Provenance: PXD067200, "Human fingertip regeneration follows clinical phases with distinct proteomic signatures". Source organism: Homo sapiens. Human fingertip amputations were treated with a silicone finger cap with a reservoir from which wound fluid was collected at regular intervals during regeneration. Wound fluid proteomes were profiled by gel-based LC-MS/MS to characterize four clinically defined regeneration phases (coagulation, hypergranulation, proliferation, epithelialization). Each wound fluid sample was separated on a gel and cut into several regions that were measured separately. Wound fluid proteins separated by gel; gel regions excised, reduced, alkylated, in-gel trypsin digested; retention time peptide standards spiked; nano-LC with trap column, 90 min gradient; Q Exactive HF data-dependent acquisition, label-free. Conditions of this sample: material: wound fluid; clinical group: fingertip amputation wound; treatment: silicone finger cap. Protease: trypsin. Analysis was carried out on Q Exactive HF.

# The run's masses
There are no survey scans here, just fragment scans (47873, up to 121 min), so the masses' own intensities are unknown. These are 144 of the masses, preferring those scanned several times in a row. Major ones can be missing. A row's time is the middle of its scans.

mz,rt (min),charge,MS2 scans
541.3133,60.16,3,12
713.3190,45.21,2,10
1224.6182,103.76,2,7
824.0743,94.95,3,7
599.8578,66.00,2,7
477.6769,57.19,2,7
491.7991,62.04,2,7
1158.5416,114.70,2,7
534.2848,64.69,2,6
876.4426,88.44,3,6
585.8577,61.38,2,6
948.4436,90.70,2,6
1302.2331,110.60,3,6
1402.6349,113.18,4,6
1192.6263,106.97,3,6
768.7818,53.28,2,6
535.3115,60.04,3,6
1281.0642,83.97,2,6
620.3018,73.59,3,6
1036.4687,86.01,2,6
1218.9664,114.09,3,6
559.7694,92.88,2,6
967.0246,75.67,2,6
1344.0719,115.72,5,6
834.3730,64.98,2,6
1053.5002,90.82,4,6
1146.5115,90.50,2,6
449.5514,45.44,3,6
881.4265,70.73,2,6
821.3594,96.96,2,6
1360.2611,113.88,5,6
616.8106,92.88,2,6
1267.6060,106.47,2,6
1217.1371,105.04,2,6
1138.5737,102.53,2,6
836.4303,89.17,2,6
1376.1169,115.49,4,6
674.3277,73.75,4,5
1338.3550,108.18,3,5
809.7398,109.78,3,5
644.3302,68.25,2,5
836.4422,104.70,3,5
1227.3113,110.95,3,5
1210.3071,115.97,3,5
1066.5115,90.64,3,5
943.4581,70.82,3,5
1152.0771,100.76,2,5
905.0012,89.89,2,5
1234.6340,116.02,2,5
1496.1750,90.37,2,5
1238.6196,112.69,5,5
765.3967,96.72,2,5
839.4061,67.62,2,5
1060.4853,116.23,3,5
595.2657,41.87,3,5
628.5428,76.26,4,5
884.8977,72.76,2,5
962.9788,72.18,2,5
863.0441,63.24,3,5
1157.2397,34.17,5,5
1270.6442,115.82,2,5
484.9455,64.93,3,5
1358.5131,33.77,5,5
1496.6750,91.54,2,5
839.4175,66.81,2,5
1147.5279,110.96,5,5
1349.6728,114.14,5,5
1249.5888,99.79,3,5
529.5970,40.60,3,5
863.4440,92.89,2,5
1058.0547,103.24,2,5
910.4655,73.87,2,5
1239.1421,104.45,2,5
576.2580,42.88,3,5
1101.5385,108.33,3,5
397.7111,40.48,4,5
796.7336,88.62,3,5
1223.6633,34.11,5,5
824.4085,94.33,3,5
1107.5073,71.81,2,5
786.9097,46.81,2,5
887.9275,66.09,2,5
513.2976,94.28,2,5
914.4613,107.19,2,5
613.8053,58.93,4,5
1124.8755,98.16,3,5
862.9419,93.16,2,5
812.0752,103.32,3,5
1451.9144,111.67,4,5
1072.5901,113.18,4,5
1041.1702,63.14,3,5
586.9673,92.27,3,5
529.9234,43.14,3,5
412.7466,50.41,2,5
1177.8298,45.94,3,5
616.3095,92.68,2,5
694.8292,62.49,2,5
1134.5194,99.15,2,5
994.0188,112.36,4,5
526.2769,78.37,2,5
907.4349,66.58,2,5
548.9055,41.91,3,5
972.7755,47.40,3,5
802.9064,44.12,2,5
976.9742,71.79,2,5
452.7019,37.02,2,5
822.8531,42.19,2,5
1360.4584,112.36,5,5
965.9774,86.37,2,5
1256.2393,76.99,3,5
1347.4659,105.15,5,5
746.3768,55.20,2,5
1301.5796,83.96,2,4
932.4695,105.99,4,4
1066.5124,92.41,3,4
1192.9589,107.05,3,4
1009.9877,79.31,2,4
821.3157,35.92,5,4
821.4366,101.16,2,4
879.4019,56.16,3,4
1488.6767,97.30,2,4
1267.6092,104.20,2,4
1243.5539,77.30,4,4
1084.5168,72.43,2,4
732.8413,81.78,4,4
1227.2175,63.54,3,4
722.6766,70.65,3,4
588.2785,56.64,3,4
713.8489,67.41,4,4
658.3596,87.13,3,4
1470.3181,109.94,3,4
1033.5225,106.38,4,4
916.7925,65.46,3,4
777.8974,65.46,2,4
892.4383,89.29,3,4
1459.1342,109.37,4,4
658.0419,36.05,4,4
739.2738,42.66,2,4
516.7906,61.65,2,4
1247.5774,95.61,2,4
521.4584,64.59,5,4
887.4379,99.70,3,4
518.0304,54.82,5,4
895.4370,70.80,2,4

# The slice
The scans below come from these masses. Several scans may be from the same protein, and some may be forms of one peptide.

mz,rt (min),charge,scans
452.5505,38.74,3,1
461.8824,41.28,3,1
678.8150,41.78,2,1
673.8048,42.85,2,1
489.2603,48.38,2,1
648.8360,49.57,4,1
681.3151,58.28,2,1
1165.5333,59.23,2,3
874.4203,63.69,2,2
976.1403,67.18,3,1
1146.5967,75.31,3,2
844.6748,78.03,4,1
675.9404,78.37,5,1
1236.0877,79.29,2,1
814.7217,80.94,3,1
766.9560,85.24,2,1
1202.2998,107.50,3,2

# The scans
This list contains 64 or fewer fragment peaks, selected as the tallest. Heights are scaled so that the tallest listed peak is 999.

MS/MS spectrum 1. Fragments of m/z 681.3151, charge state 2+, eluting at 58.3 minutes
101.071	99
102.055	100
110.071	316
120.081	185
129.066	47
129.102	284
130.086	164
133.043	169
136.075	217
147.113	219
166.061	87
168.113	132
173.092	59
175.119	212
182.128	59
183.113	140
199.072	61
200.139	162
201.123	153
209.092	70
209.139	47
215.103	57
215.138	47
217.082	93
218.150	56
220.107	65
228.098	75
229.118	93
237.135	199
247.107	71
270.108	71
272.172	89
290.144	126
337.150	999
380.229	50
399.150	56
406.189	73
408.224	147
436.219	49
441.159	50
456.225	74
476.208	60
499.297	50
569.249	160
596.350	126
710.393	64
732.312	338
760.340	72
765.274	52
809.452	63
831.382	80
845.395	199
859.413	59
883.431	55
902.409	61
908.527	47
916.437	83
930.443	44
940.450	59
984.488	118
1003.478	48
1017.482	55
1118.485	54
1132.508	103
Assigned peaks:
- immonium C(cam), 133.04
- immonium Y, 136.08
- b2, 173.09
- y1, 175.12
- y3, 406.19
- y4, 569.25
- y5, 732.31
- y6, 831.38
- y7, 902.41
- y8, 1003.48
- y9, 1118.49
Candidate: TAADTAVYYC(+57.02)AR, probability 0.99
Source protein: Immunoglobulin heavy variable 4-39 (IGHV4-39, P01824) (or a close relative)

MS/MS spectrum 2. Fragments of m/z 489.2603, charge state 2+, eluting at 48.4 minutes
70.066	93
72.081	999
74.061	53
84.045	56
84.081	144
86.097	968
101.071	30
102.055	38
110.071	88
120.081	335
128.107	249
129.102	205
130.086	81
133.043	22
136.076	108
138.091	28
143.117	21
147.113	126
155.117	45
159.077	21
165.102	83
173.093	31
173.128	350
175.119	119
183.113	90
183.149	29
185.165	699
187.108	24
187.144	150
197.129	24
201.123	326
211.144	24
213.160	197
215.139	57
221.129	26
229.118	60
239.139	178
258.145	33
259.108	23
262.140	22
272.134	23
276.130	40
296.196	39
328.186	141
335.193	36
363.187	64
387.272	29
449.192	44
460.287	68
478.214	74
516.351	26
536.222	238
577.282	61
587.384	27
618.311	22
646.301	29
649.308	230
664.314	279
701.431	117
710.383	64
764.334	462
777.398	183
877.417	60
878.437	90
Assigned peaks:
- immonium V, 72.08
- immonium T, 74.06
- immonium K-NH3, 84.08
- immonium L/I, 86.10
- y1-H2O, 129.10
- y1-NH3, 130.09
- y1, 147.11
- a2, 173.13
- b2-H2O, 183.11
- int. SV, 187.11
- int. TI-CO, 187.14
- int. TI-H2O, 197.13
- b2, 201.12
- int. TI, 215.14
- y2, 262.14
- b3-H2O, 296.20
- y3, 363.19
- y4, 478.21
- y5, 577.28
- y6-H2O, 646.30
- y6, 664.31
- y7, 777.40
Candidate: VTISVDTS(+27.99)K, probability 0.85
Source protein: Immunoglobulin heavy variable 4-39 (IGHV4-39, P01824) (or a close relative)

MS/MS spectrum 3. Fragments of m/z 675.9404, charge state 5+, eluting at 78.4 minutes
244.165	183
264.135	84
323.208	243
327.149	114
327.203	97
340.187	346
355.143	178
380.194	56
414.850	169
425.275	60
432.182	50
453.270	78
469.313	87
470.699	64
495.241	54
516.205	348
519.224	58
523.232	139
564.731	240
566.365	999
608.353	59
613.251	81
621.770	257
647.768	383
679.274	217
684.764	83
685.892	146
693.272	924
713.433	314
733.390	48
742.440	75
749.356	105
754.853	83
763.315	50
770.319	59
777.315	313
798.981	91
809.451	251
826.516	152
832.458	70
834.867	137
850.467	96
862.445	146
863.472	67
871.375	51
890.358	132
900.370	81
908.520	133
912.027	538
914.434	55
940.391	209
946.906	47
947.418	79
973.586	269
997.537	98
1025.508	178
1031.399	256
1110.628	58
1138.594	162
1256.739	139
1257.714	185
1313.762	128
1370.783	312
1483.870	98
Assigned peaks:
- y2, 244.17
- int. PPK, 323.21
- int. PEL, 340.19
- int. PPC(+57.02), 355.14
- int. PELL, 453.27
- y4, 469.31
- y5, 566.37
- y17+++, 608.35
- b11-NH3++, 684.76
- y13++, 685.89
- b11++, 693.27
- y6, 713.43
- y14++, 742.44
- b13++, 777.32
- y15++, 798.98
- y7, 826.52
- b15++, 890.36
- y17++, 912.03
- b16++, 946.91
- y8, 973.59
- y11, 1256.74
- y12, 1313.76
- y13, 1370.78
- y14, 1483.87
Candidate: SC(+57.02)D(+57.02)TPPPC(+57.02)PRC(+57.02)PAPELLGGPSVFLFPPKPK, probability 0.20; alternatively (+57.02)-SC(+57.02)DTPPPC(+57.02)PRC(+57.02)PAPELLGGPSVFLFPPKPK, probability 0.10
Source protein: Immunoglobulin heavy constant gamma 3 (IGHG3, P01860), if the peptide is right

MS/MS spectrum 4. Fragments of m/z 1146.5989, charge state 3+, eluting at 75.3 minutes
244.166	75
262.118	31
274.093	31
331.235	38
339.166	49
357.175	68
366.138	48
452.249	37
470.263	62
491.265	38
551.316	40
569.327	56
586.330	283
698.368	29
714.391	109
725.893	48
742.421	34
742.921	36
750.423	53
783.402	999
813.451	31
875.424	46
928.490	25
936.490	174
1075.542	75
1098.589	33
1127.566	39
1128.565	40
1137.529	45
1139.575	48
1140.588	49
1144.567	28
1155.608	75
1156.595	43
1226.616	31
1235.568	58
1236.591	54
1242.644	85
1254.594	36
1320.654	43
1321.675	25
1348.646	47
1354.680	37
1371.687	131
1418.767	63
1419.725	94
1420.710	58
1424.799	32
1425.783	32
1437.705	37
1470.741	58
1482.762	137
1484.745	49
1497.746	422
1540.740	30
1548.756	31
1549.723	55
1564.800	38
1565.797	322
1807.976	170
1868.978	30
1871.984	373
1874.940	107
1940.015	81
Assigned peaks: no ion series assigned
Candidate: no peptide assigned

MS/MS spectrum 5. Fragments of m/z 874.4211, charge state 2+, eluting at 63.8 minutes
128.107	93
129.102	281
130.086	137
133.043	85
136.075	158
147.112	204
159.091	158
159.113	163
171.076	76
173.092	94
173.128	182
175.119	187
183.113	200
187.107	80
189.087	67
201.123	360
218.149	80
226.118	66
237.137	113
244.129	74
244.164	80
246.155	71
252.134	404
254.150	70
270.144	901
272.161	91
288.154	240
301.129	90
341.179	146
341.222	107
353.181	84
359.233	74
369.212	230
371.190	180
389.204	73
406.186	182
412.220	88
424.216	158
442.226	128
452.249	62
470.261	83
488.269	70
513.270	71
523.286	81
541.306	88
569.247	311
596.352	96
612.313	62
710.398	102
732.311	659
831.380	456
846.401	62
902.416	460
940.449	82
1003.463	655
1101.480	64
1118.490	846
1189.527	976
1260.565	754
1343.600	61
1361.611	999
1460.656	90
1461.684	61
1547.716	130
Relative to scan 1, this peptide measures about 386.21 Da heavier. Recurring here: that scan's y1, y3, y4, y5, y6, y7, y8 and y9.
Assigned peaks:
- immonium C(cam), 133.04
- immonium Y, 136.08
- int. SV-CO, 159.11
- int. TA, 173.09
- a2, 173.13
- y1, 175.12
- b2-H2O, 183.11
- int. SV, 187.11
- b2, 201.12
- int. TAA-H2O, 226.12
- int. TAA, 244.13
- y2, 246.16
- int. VTA-H2O, 254.15
- b3-H2O, 270.14
- int. VTA, 272.16
- b3, 288.15
- b4-H2O, 369.21
- y3, 406.19
- b5-H2O, 470.26
- b5, 488.27
- y4, 569.25
- y5, 732.31
- y6, 831.38
- y7, 902.42
- y8, 1003.46
- y9, 1118.49
- y10, 1189.53
- y11, 1260.57
- y12-H2O, 1343.60
- y12, 1361.61
- y14, 1547.72
Candidate: LSSVTAADTAVYYC(+57.02)AR, probability 0.99
Source protein: Immunoglobulin heavy variable 4-39 (IGHV4-39, P01824) (or a close relative)

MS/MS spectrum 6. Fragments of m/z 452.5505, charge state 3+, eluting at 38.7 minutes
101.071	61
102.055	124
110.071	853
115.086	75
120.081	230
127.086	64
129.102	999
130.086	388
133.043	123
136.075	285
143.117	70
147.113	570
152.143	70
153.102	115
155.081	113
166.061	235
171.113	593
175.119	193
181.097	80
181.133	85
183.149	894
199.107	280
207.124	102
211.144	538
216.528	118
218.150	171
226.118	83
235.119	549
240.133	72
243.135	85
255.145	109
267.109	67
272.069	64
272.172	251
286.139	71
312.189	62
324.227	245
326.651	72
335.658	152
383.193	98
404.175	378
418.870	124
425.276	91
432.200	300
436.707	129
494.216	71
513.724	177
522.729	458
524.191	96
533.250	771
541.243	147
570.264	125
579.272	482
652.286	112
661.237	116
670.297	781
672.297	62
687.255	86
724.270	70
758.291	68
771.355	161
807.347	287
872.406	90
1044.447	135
Assigned peaks:
- immonium H, 110.07
- immonium C(cam), 133.04
- a2, 171.11
- y1, 175.12
- b2-H2O, 181.10
- int. PL-CO, 183.15
- b2, 199.11
- int. PL, 211.14
- y2-NH3, 255.15
- y2, 272.17
- int. LGD, 286.14
- b3, 312.19
- y5-H2O++, 326.65
- y5++, 335.66
- int. PLGD, 383.19
- y11+++, 418.87
- y3, 432.20
- y7++, 436.71
- y8++, 494.22
- y9-H2O++, 513.72
- y9++, 522.73
- y4, 533.25
- y10-H2O++, 570.26
- y10++, 579.27
- y5-H2O, 652.29
- y5, 670.30
- y6, 771.36
- y7, 872.41
- y9, 1044.45
Candidate: TPLGDTTHTC(+57.02)PR, probability 0.99
Source protein: Immunoglobulin heavy constant gamma 3 (IGHG3, P01860)

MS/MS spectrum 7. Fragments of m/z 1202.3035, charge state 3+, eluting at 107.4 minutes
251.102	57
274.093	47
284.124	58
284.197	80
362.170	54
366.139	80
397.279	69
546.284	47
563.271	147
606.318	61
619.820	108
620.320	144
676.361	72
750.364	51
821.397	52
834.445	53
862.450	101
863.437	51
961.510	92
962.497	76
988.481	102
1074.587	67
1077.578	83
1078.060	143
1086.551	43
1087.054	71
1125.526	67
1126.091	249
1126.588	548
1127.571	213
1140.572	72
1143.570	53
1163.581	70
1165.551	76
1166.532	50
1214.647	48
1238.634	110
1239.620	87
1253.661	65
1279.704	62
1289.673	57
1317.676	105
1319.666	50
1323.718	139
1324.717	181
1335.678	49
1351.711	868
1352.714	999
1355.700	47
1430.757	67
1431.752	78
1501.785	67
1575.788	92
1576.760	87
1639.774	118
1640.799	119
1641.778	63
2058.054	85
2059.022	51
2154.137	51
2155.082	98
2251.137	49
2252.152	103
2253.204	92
Assigned peaks: no ion series assigned
Candidate: none found

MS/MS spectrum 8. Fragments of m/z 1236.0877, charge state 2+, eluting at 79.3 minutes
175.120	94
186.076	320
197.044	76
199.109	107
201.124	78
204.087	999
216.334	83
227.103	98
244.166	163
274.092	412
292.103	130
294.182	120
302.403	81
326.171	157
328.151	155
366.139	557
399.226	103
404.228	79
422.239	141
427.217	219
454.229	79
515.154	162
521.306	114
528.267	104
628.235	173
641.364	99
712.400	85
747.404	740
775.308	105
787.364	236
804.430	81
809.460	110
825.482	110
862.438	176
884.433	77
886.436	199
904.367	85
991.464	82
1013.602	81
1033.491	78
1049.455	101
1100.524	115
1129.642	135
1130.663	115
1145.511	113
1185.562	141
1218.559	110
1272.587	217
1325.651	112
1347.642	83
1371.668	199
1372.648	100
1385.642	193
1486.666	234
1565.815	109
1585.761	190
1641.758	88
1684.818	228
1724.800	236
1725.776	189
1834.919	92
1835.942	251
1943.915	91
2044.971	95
Assigned peaks:
- b2, 199.11
- y2, 294.18
- int. PEV, 326.17
- b3, 328.15
- a4, 399.23
- y3-H2O, 404.23
- y3, 422.24
- b4, 427.22
- int. PEVQ, 454.23
- y4, 521.31
- b5, 528.27
- y6, 747.40
- b7, 787.36
- y7, 862.44
- b8, 886.44
- y8, 991.46
- b10, 1100.52
- y9, 1185.56
- y10, 1272.59
- y11, 1371.67
- y12, 1486.67
- y13, 1585.76
- y14, 1684.82
- b15, 1724.80
- y16, 1943.92
- y17, 2044.97
Candidate: TPEVTC(+57.02)VVVDVSH(+57.02)EDPEVQFK, probability 0.70
Source protein: Immunoglobulin heavy constant gamma 3 (IGHG3, P01860), if the peptide is right

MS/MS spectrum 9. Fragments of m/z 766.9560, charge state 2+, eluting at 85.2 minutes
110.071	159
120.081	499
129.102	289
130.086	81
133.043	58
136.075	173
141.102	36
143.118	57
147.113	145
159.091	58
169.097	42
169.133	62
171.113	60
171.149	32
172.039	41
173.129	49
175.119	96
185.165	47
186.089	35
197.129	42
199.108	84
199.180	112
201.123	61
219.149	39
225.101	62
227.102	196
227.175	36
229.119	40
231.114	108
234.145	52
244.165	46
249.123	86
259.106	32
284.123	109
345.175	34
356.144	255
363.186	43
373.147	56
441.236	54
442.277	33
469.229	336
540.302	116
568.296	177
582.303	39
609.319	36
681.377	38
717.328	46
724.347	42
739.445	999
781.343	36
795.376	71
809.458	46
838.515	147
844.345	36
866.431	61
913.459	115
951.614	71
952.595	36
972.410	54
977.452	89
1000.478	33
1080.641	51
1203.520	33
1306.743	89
Assigned peaks:
- y1-H2O, 129.10
- y1-NH3, 130.09
- y1, 147.11
- a2, 199.18
- b2, 227.18
- y2, 244.17
- y9, 1080.64
- y11, 1306.74
Candidate: LIPEEK(+57.02)KPTPVPK, probability 0.15; alternatively LIPEEKK(+57.02)PTPVPK, probability 0.15
Source protein: Titin (TTN, Q8WZ42), if the peptide is right

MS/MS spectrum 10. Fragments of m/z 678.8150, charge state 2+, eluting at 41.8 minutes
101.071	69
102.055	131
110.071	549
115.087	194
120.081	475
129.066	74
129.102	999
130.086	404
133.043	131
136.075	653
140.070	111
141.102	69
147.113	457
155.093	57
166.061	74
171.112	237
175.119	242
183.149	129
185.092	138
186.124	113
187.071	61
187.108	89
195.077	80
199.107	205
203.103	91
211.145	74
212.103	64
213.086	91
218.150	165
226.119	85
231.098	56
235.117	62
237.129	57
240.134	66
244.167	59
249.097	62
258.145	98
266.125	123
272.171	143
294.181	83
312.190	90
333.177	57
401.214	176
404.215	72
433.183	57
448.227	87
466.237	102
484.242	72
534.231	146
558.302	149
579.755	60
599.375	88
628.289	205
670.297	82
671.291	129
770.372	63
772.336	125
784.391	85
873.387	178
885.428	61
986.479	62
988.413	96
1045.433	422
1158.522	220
Assigned peaks: no ion series assigned
Candidate: no peptide assigned

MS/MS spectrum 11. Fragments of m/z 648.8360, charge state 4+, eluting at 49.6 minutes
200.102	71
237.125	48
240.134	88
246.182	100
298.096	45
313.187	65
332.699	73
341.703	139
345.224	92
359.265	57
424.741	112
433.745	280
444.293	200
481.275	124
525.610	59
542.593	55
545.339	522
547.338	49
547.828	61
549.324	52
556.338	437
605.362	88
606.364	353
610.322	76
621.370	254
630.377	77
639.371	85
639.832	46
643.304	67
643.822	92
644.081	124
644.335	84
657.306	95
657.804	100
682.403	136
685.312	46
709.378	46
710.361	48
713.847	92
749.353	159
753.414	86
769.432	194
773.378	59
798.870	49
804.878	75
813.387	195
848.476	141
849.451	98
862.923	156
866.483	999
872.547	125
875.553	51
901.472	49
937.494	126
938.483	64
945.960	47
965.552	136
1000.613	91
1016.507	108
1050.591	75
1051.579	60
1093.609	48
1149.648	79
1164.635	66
Assigned peaks:
- y2, 246.18
- int. AALG, 313.19
- y3, 359.27
- prec-H2O++++, 643.82
- prec-NH3++++, 644.08
- prec-NH3++++ iso1, 644.34
- b8, 769.43
- b9-H2O, 848.48
- y17++, 862.92
- b9, 866.48
Candidate: GPSVFPLAPC(+57.02)SRSTSGGTAALGC(+57.02)LVK isolated at M+2, probability 0.35
Source protein: Immunoglobulin heavy constant gamma 3 (IGHG3, P01860), if the peptide is right

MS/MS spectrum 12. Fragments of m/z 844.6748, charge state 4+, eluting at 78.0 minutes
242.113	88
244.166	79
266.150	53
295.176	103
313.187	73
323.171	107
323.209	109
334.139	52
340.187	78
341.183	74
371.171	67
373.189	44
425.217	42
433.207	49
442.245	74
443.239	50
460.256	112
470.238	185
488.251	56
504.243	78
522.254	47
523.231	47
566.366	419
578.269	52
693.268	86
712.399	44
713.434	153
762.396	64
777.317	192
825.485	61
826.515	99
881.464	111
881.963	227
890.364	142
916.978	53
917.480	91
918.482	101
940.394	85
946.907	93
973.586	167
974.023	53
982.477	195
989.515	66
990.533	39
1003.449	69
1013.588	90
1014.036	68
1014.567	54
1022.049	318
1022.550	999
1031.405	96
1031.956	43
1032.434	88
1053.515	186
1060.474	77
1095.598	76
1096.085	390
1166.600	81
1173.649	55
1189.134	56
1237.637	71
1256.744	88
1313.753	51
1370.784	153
Assigned peaks:
- int. GPS, 242.11
- y2, 244.17
- int. PAP, 266.15
- int. PPK, 323.21
- int. PEL, 340.19
- int. GPSV, 341.18
- y5, 566.37
- b11++, 693.27
- y6, 713.43
- b13++, 777.32
- y7, 826.52
- b15++, 890.36
- b16++, 946.91
- y8, 973.59
- b17++, 1003.45
- b18++, 1031.96
- b19++, 1060.47
- y11, 1256.74
- y12, 1313.75
- y13, 1370.78
Candidate: SC(+57.02)D(+57.02)TPPPC(+57.02)PRC(+57.02)PAPELLGGPSVFLFPPKPK, probability 0.25; alternatively (+57.02)-SC(+57.02)DTPPPC(+57.02)PRC(+57.02)PAPELLGGPSVFLFPPKPK, probability 0.05
Source protein: Immunoglobulin heavy constant gamma 3 (IGHG3, P01860), if the peptide is right

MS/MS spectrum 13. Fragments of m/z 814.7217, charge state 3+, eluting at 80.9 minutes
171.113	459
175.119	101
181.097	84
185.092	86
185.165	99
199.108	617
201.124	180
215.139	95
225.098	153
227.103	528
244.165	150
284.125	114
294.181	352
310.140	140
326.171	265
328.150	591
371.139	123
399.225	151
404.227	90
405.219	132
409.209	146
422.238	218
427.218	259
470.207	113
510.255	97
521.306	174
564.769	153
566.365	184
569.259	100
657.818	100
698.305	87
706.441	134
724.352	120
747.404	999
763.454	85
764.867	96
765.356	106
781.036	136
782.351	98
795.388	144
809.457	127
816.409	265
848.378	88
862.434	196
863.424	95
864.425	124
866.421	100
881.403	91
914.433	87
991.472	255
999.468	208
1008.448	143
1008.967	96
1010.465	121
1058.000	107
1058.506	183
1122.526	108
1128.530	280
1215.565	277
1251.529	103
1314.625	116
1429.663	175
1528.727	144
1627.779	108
Assigned peaks:
- a2, 171.11
- b2-H2O, 181.10
- b2, 199.11
- int. SH, 225.10
- int. PE, 227.10
- y2, 294.18
- b3-H2O, 310.14
- int. PEV, 326.17
- b3, 328.15
- a4, 399.23
- y3-H2O, 404.23
- b4-H2O, 409.21
- y3, 422.24
- b4, 427.22
- y4, 521.31
- y9++, 564.77
- y11++, 657.82
- y6, 747.40
- y13++, 764.87
- y20+++, 781.04
- b15++, 848.38
- y7, 862.43
- b8, 914.43
- y8, 991.47
- y17-H2O++, 999.47
- y18++, 1058.00
- y18++ iso1, 1058.51
- y19++, 1122.53
- b10, 1128.53
- y10, 1215.57
- b12, 1314.63
- y12, 1429.66
- y13, 1528.73
- y14, 1627.78
Candidate: TPEVT(+27.99)C(+57.02)VVVDVSHEDPEVQFK, probability 0.70
Source protein: Immunoglobulin heavy constant gamma 3 (IGHG3, P01860), if the peptide is right

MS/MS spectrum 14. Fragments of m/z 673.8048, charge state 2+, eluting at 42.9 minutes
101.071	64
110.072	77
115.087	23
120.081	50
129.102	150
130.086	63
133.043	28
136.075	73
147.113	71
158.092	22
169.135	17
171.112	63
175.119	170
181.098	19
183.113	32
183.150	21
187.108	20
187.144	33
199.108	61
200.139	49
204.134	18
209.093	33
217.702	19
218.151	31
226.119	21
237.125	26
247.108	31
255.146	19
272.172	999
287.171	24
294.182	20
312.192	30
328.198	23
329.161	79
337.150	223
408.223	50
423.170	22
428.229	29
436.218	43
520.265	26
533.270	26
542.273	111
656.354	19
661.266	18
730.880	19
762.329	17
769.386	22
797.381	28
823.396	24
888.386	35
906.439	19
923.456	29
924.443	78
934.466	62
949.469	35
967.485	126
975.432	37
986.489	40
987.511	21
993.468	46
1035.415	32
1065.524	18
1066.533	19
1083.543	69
Compared with scan 6, the neutral mass is about 9.03 Da lighter. Recurring here: that scan's b2, b3, y1 and y2. Shifted by that mass: scan 6's y3 to 423.17, y5 to 661.27, y9 to 1035.42.
Assigned peaks:
- immonium H, 110.07
- y1-NH3, 158.09
- a2, 171.11
- y1, 175.12
- b2-H2O, 181.10
- b2, 199.11
- y2-NH3, 255.15
- y2, 272.17
- b3-H2O, 294.18
- b3, 312.19
- y3, 423.17
- y5, 661.27
- b8, 823.40
- b9-H2O, 906.44
- b9, 924.44
- y9, 1035.42
Candidate: TPLGDTTHTC(+47.98)PR, probability 0.90
Source protein: Immunoglobulin heavy constant gamma 3 (IGHG3, P01860)

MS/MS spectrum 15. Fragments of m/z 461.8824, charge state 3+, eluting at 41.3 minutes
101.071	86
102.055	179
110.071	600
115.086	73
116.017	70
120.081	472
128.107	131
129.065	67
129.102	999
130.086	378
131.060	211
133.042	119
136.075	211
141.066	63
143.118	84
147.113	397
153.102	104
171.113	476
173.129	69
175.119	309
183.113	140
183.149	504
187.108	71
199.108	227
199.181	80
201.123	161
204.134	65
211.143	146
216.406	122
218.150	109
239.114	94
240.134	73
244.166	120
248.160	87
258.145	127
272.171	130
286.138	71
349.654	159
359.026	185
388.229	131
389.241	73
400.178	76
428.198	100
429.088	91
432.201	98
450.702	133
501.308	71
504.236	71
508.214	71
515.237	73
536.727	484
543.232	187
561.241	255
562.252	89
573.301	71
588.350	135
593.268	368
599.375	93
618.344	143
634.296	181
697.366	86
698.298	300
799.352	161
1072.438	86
Relative to scan 6, the neutral mass is about 28.00 Da heavier. The peaks in common include that scan's b2, y1, y2 and y3. Shifted by that mass, divided by the ion's charge: scan 6's y4 to 561.24, y5 to 698.30, y5++ to 349.65, y6 to 799.35, y7++ to 450.70.
Assigned peaks:
- immonium H, 110.07
- immonium C(cam), 133.04
- a2, 171.11
- y1, 175.12
- b2, 199.11
- y2, 272.17
- int. LGD, 286.14
- y5++, 349.65
- y6++, 400.18
- y11+++, 428.20
- y3, 432.20
- y7++, 450.70
- y8++, 508.21
- y9++, 536.73
- y4-H2O, 543.23
- y4, 561.24
- y10++, 593.27
- y5, 698.30
- y6, 799.35
- y9, 1072.44
Candidate: TPLGDTTHT(+27.99)C(+57.02)PR, probability 0.90
Source protein: Immunoglobulin heavy constant gamma 3 (IGHG3, P01860)

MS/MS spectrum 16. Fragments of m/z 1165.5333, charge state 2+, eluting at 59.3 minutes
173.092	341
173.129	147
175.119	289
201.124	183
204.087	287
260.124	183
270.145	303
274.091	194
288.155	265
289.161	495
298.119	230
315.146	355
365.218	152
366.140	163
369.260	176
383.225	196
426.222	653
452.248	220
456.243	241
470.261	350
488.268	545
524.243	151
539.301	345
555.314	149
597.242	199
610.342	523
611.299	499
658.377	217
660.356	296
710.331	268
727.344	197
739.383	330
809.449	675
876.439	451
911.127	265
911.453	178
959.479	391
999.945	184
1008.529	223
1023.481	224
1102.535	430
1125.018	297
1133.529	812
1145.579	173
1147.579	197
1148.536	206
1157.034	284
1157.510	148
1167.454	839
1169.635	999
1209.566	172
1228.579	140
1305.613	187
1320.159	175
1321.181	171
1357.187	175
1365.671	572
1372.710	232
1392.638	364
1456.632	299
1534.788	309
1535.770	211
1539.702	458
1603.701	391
Assigned peaks:
- y1, 175.12
- y2, 289.16
- b2-NH3, 298.12
- b2, 315.15
- y3, 426.22
- y4, 539.30
- b5-NH3, 597.24
- y5, 610.34
- b6-NH3, 710.33
- b6, 727.34
- y6, 739.38
- y7, 876.44
- y8-CH4SO, 959.48
- y17-NH3++, 999.95
- y8, 1023.48
- prec-CH4SO++, 1133.53
- y10-CH4SO, 1145.58
- prec-NH3++, 1157.03
- y10, 1209.57
- y11-CH4SO, 1305.61
- y12-CH4SO, 1392.64
- y12, 1456.63
- y13-CH4SO, 1539.70
- y13, 1603.70
Candidate: WQQGNIFSC(+57.02)SVM(+15.99)HEALHNR, probability 0.99
Source protein: Immunoglobulin heavy constant gamma 3 (IGHG3, P01860)

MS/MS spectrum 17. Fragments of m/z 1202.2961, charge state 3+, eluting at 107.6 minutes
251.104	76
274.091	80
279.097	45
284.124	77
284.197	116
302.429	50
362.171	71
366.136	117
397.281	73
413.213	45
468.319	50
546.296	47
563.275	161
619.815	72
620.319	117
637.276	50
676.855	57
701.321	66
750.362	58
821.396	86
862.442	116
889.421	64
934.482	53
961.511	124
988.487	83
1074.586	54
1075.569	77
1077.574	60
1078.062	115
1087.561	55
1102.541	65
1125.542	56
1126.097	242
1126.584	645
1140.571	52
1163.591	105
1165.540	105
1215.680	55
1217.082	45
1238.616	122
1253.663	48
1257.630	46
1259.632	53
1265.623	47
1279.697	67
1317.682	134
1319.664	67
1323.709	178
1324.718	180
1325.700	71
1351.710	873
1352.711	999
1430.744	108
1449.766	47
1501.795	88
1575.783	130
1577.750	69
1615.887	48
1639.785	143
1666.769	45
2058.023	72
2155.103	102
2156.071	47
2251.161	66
Assigned peaks: no ion series assigned
Candidate: unassigned

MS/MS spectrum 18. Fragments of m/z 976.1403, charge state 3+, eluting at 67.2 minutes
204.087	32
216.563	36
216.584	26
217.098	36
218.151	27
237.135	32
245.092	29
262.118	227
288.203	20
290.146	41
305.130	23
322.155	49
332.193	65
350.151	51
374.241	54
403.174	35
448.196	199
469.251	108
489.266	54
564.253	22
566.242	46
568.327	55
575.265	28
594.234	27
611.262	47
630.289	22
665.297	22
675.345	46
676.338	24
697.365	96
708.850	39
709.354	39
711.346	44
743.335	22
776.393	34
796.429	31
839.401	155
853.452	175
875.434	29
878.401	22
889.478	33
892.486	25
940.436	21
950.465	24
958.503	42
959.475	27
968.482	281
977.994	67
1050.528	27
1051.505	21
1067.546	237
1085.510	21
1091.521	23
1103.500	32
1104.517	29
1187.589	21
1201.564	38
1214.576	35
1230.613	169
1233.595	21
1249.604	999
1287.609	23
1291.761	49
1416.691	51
Assigned peaks:
- y2, 218.15
- y3, 332.19
- y4, 469.25
- y5, 568.33
- y6, 697.37
- y12++, 708.85
- y12++ iso1, 709.35
- y7, 796.43
- y8, 853.45
- y9-H2O, 950.47
- y9, 968.48
- y10-NH3, 1050.53
- y10, 1067.55
- y11, 1230.61
- y12, 1416.69
Candidate: VDVSHEDPEVQFKWYVDGVEVHNAK, probability 0.90
Source protein: Immunoglobulin heavy constant gamma 3 (IGHG3, P01860)

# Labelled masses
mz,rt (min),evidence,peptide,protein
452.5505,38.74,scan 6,TPLGDTTHTC(+57.02)PR,IGHG3
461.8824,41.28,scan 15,TPLGDTTHT(+27.99)C(+57.02)PR,IGHG3
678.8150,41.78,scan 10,unlabelled,-
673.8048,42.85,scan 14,TPLGDTTHTC(+47.98)PR,IGHG3
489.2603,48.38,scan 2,VTISVDTS(+27.99)K,IGHV4-39 (or a close relative)
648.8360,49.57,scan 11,GPSVFPLAPC(+57.02)SRSTSGGTAALGC(+57.02)LVK isolated at M+2 (only a guess),"IGHG3, if the peptide is right"
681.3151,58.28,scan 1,TAADTAVYYC(+57.02)AR,IGHV4-39 (or a close relative)
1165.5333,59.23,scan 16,WQQGNIFSC(+57.02)SVM(+15.99)HEALHNR,IGHG3
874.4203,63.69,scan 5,LSSVTAADTAVYYC(+57.02)AR,IGHV4-39 (or a close relative)
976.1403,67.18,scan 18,VDVSHEDPEVQFKWYVDGVEVHNAK,IGHG3
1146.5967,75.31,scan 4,unlabelled,-
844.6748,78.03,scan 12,SC(+57.02)D(+57.02)TPPPC(+57.02)PRC(+57.02)PAPELLGGPSVFLFPPKPK (only a guess),"IGHG3, if the peptide is right"
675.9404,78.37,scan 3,SC(+57.02)D(+57.02)TPPPC(+57.02)PRC(+57.02)PAPELLGGPSVFLFPPKPK (only a guess),"IGHG3, if the peptide is right"
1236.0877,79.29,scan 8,TPEVTC(+57.02)VVVDVSH(+57.02)EDPEVQFK (uncertain),"IGHG3, if the peptide is right"
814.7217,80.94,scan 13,TPEVT(+27.99)C(+57.02)VVVDVSHEDPEVQFK (uncertain),"IGHG3, if the peptide is right"
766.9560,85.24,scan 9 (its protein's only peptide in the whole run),LIPEEK(+57.02)KPTPVPK (only a guess),"TTN, if the peptide is right (rests on one peptide)"
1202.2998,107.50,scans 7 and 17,unlabelled,-

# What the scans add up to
- Scans 1, 2 and 5: 3 peptides of Immunoglobulin heavy variable 4-39 (IGHV4-39, P01824). These scans cover residues 95-103 and 110-125 of its 125 residues. Each could also come from a close relative.
- Scans 6, 14, 15, 16 and 18: 3 peptides of Immunoglobulin heavy constant gamma 3 (IGHG3, P01860). These scans cover residues 102-113, 194-218 and 347-365 of its 446 residues. Scans 3, 8, 11, 12 and 13 may belong here too.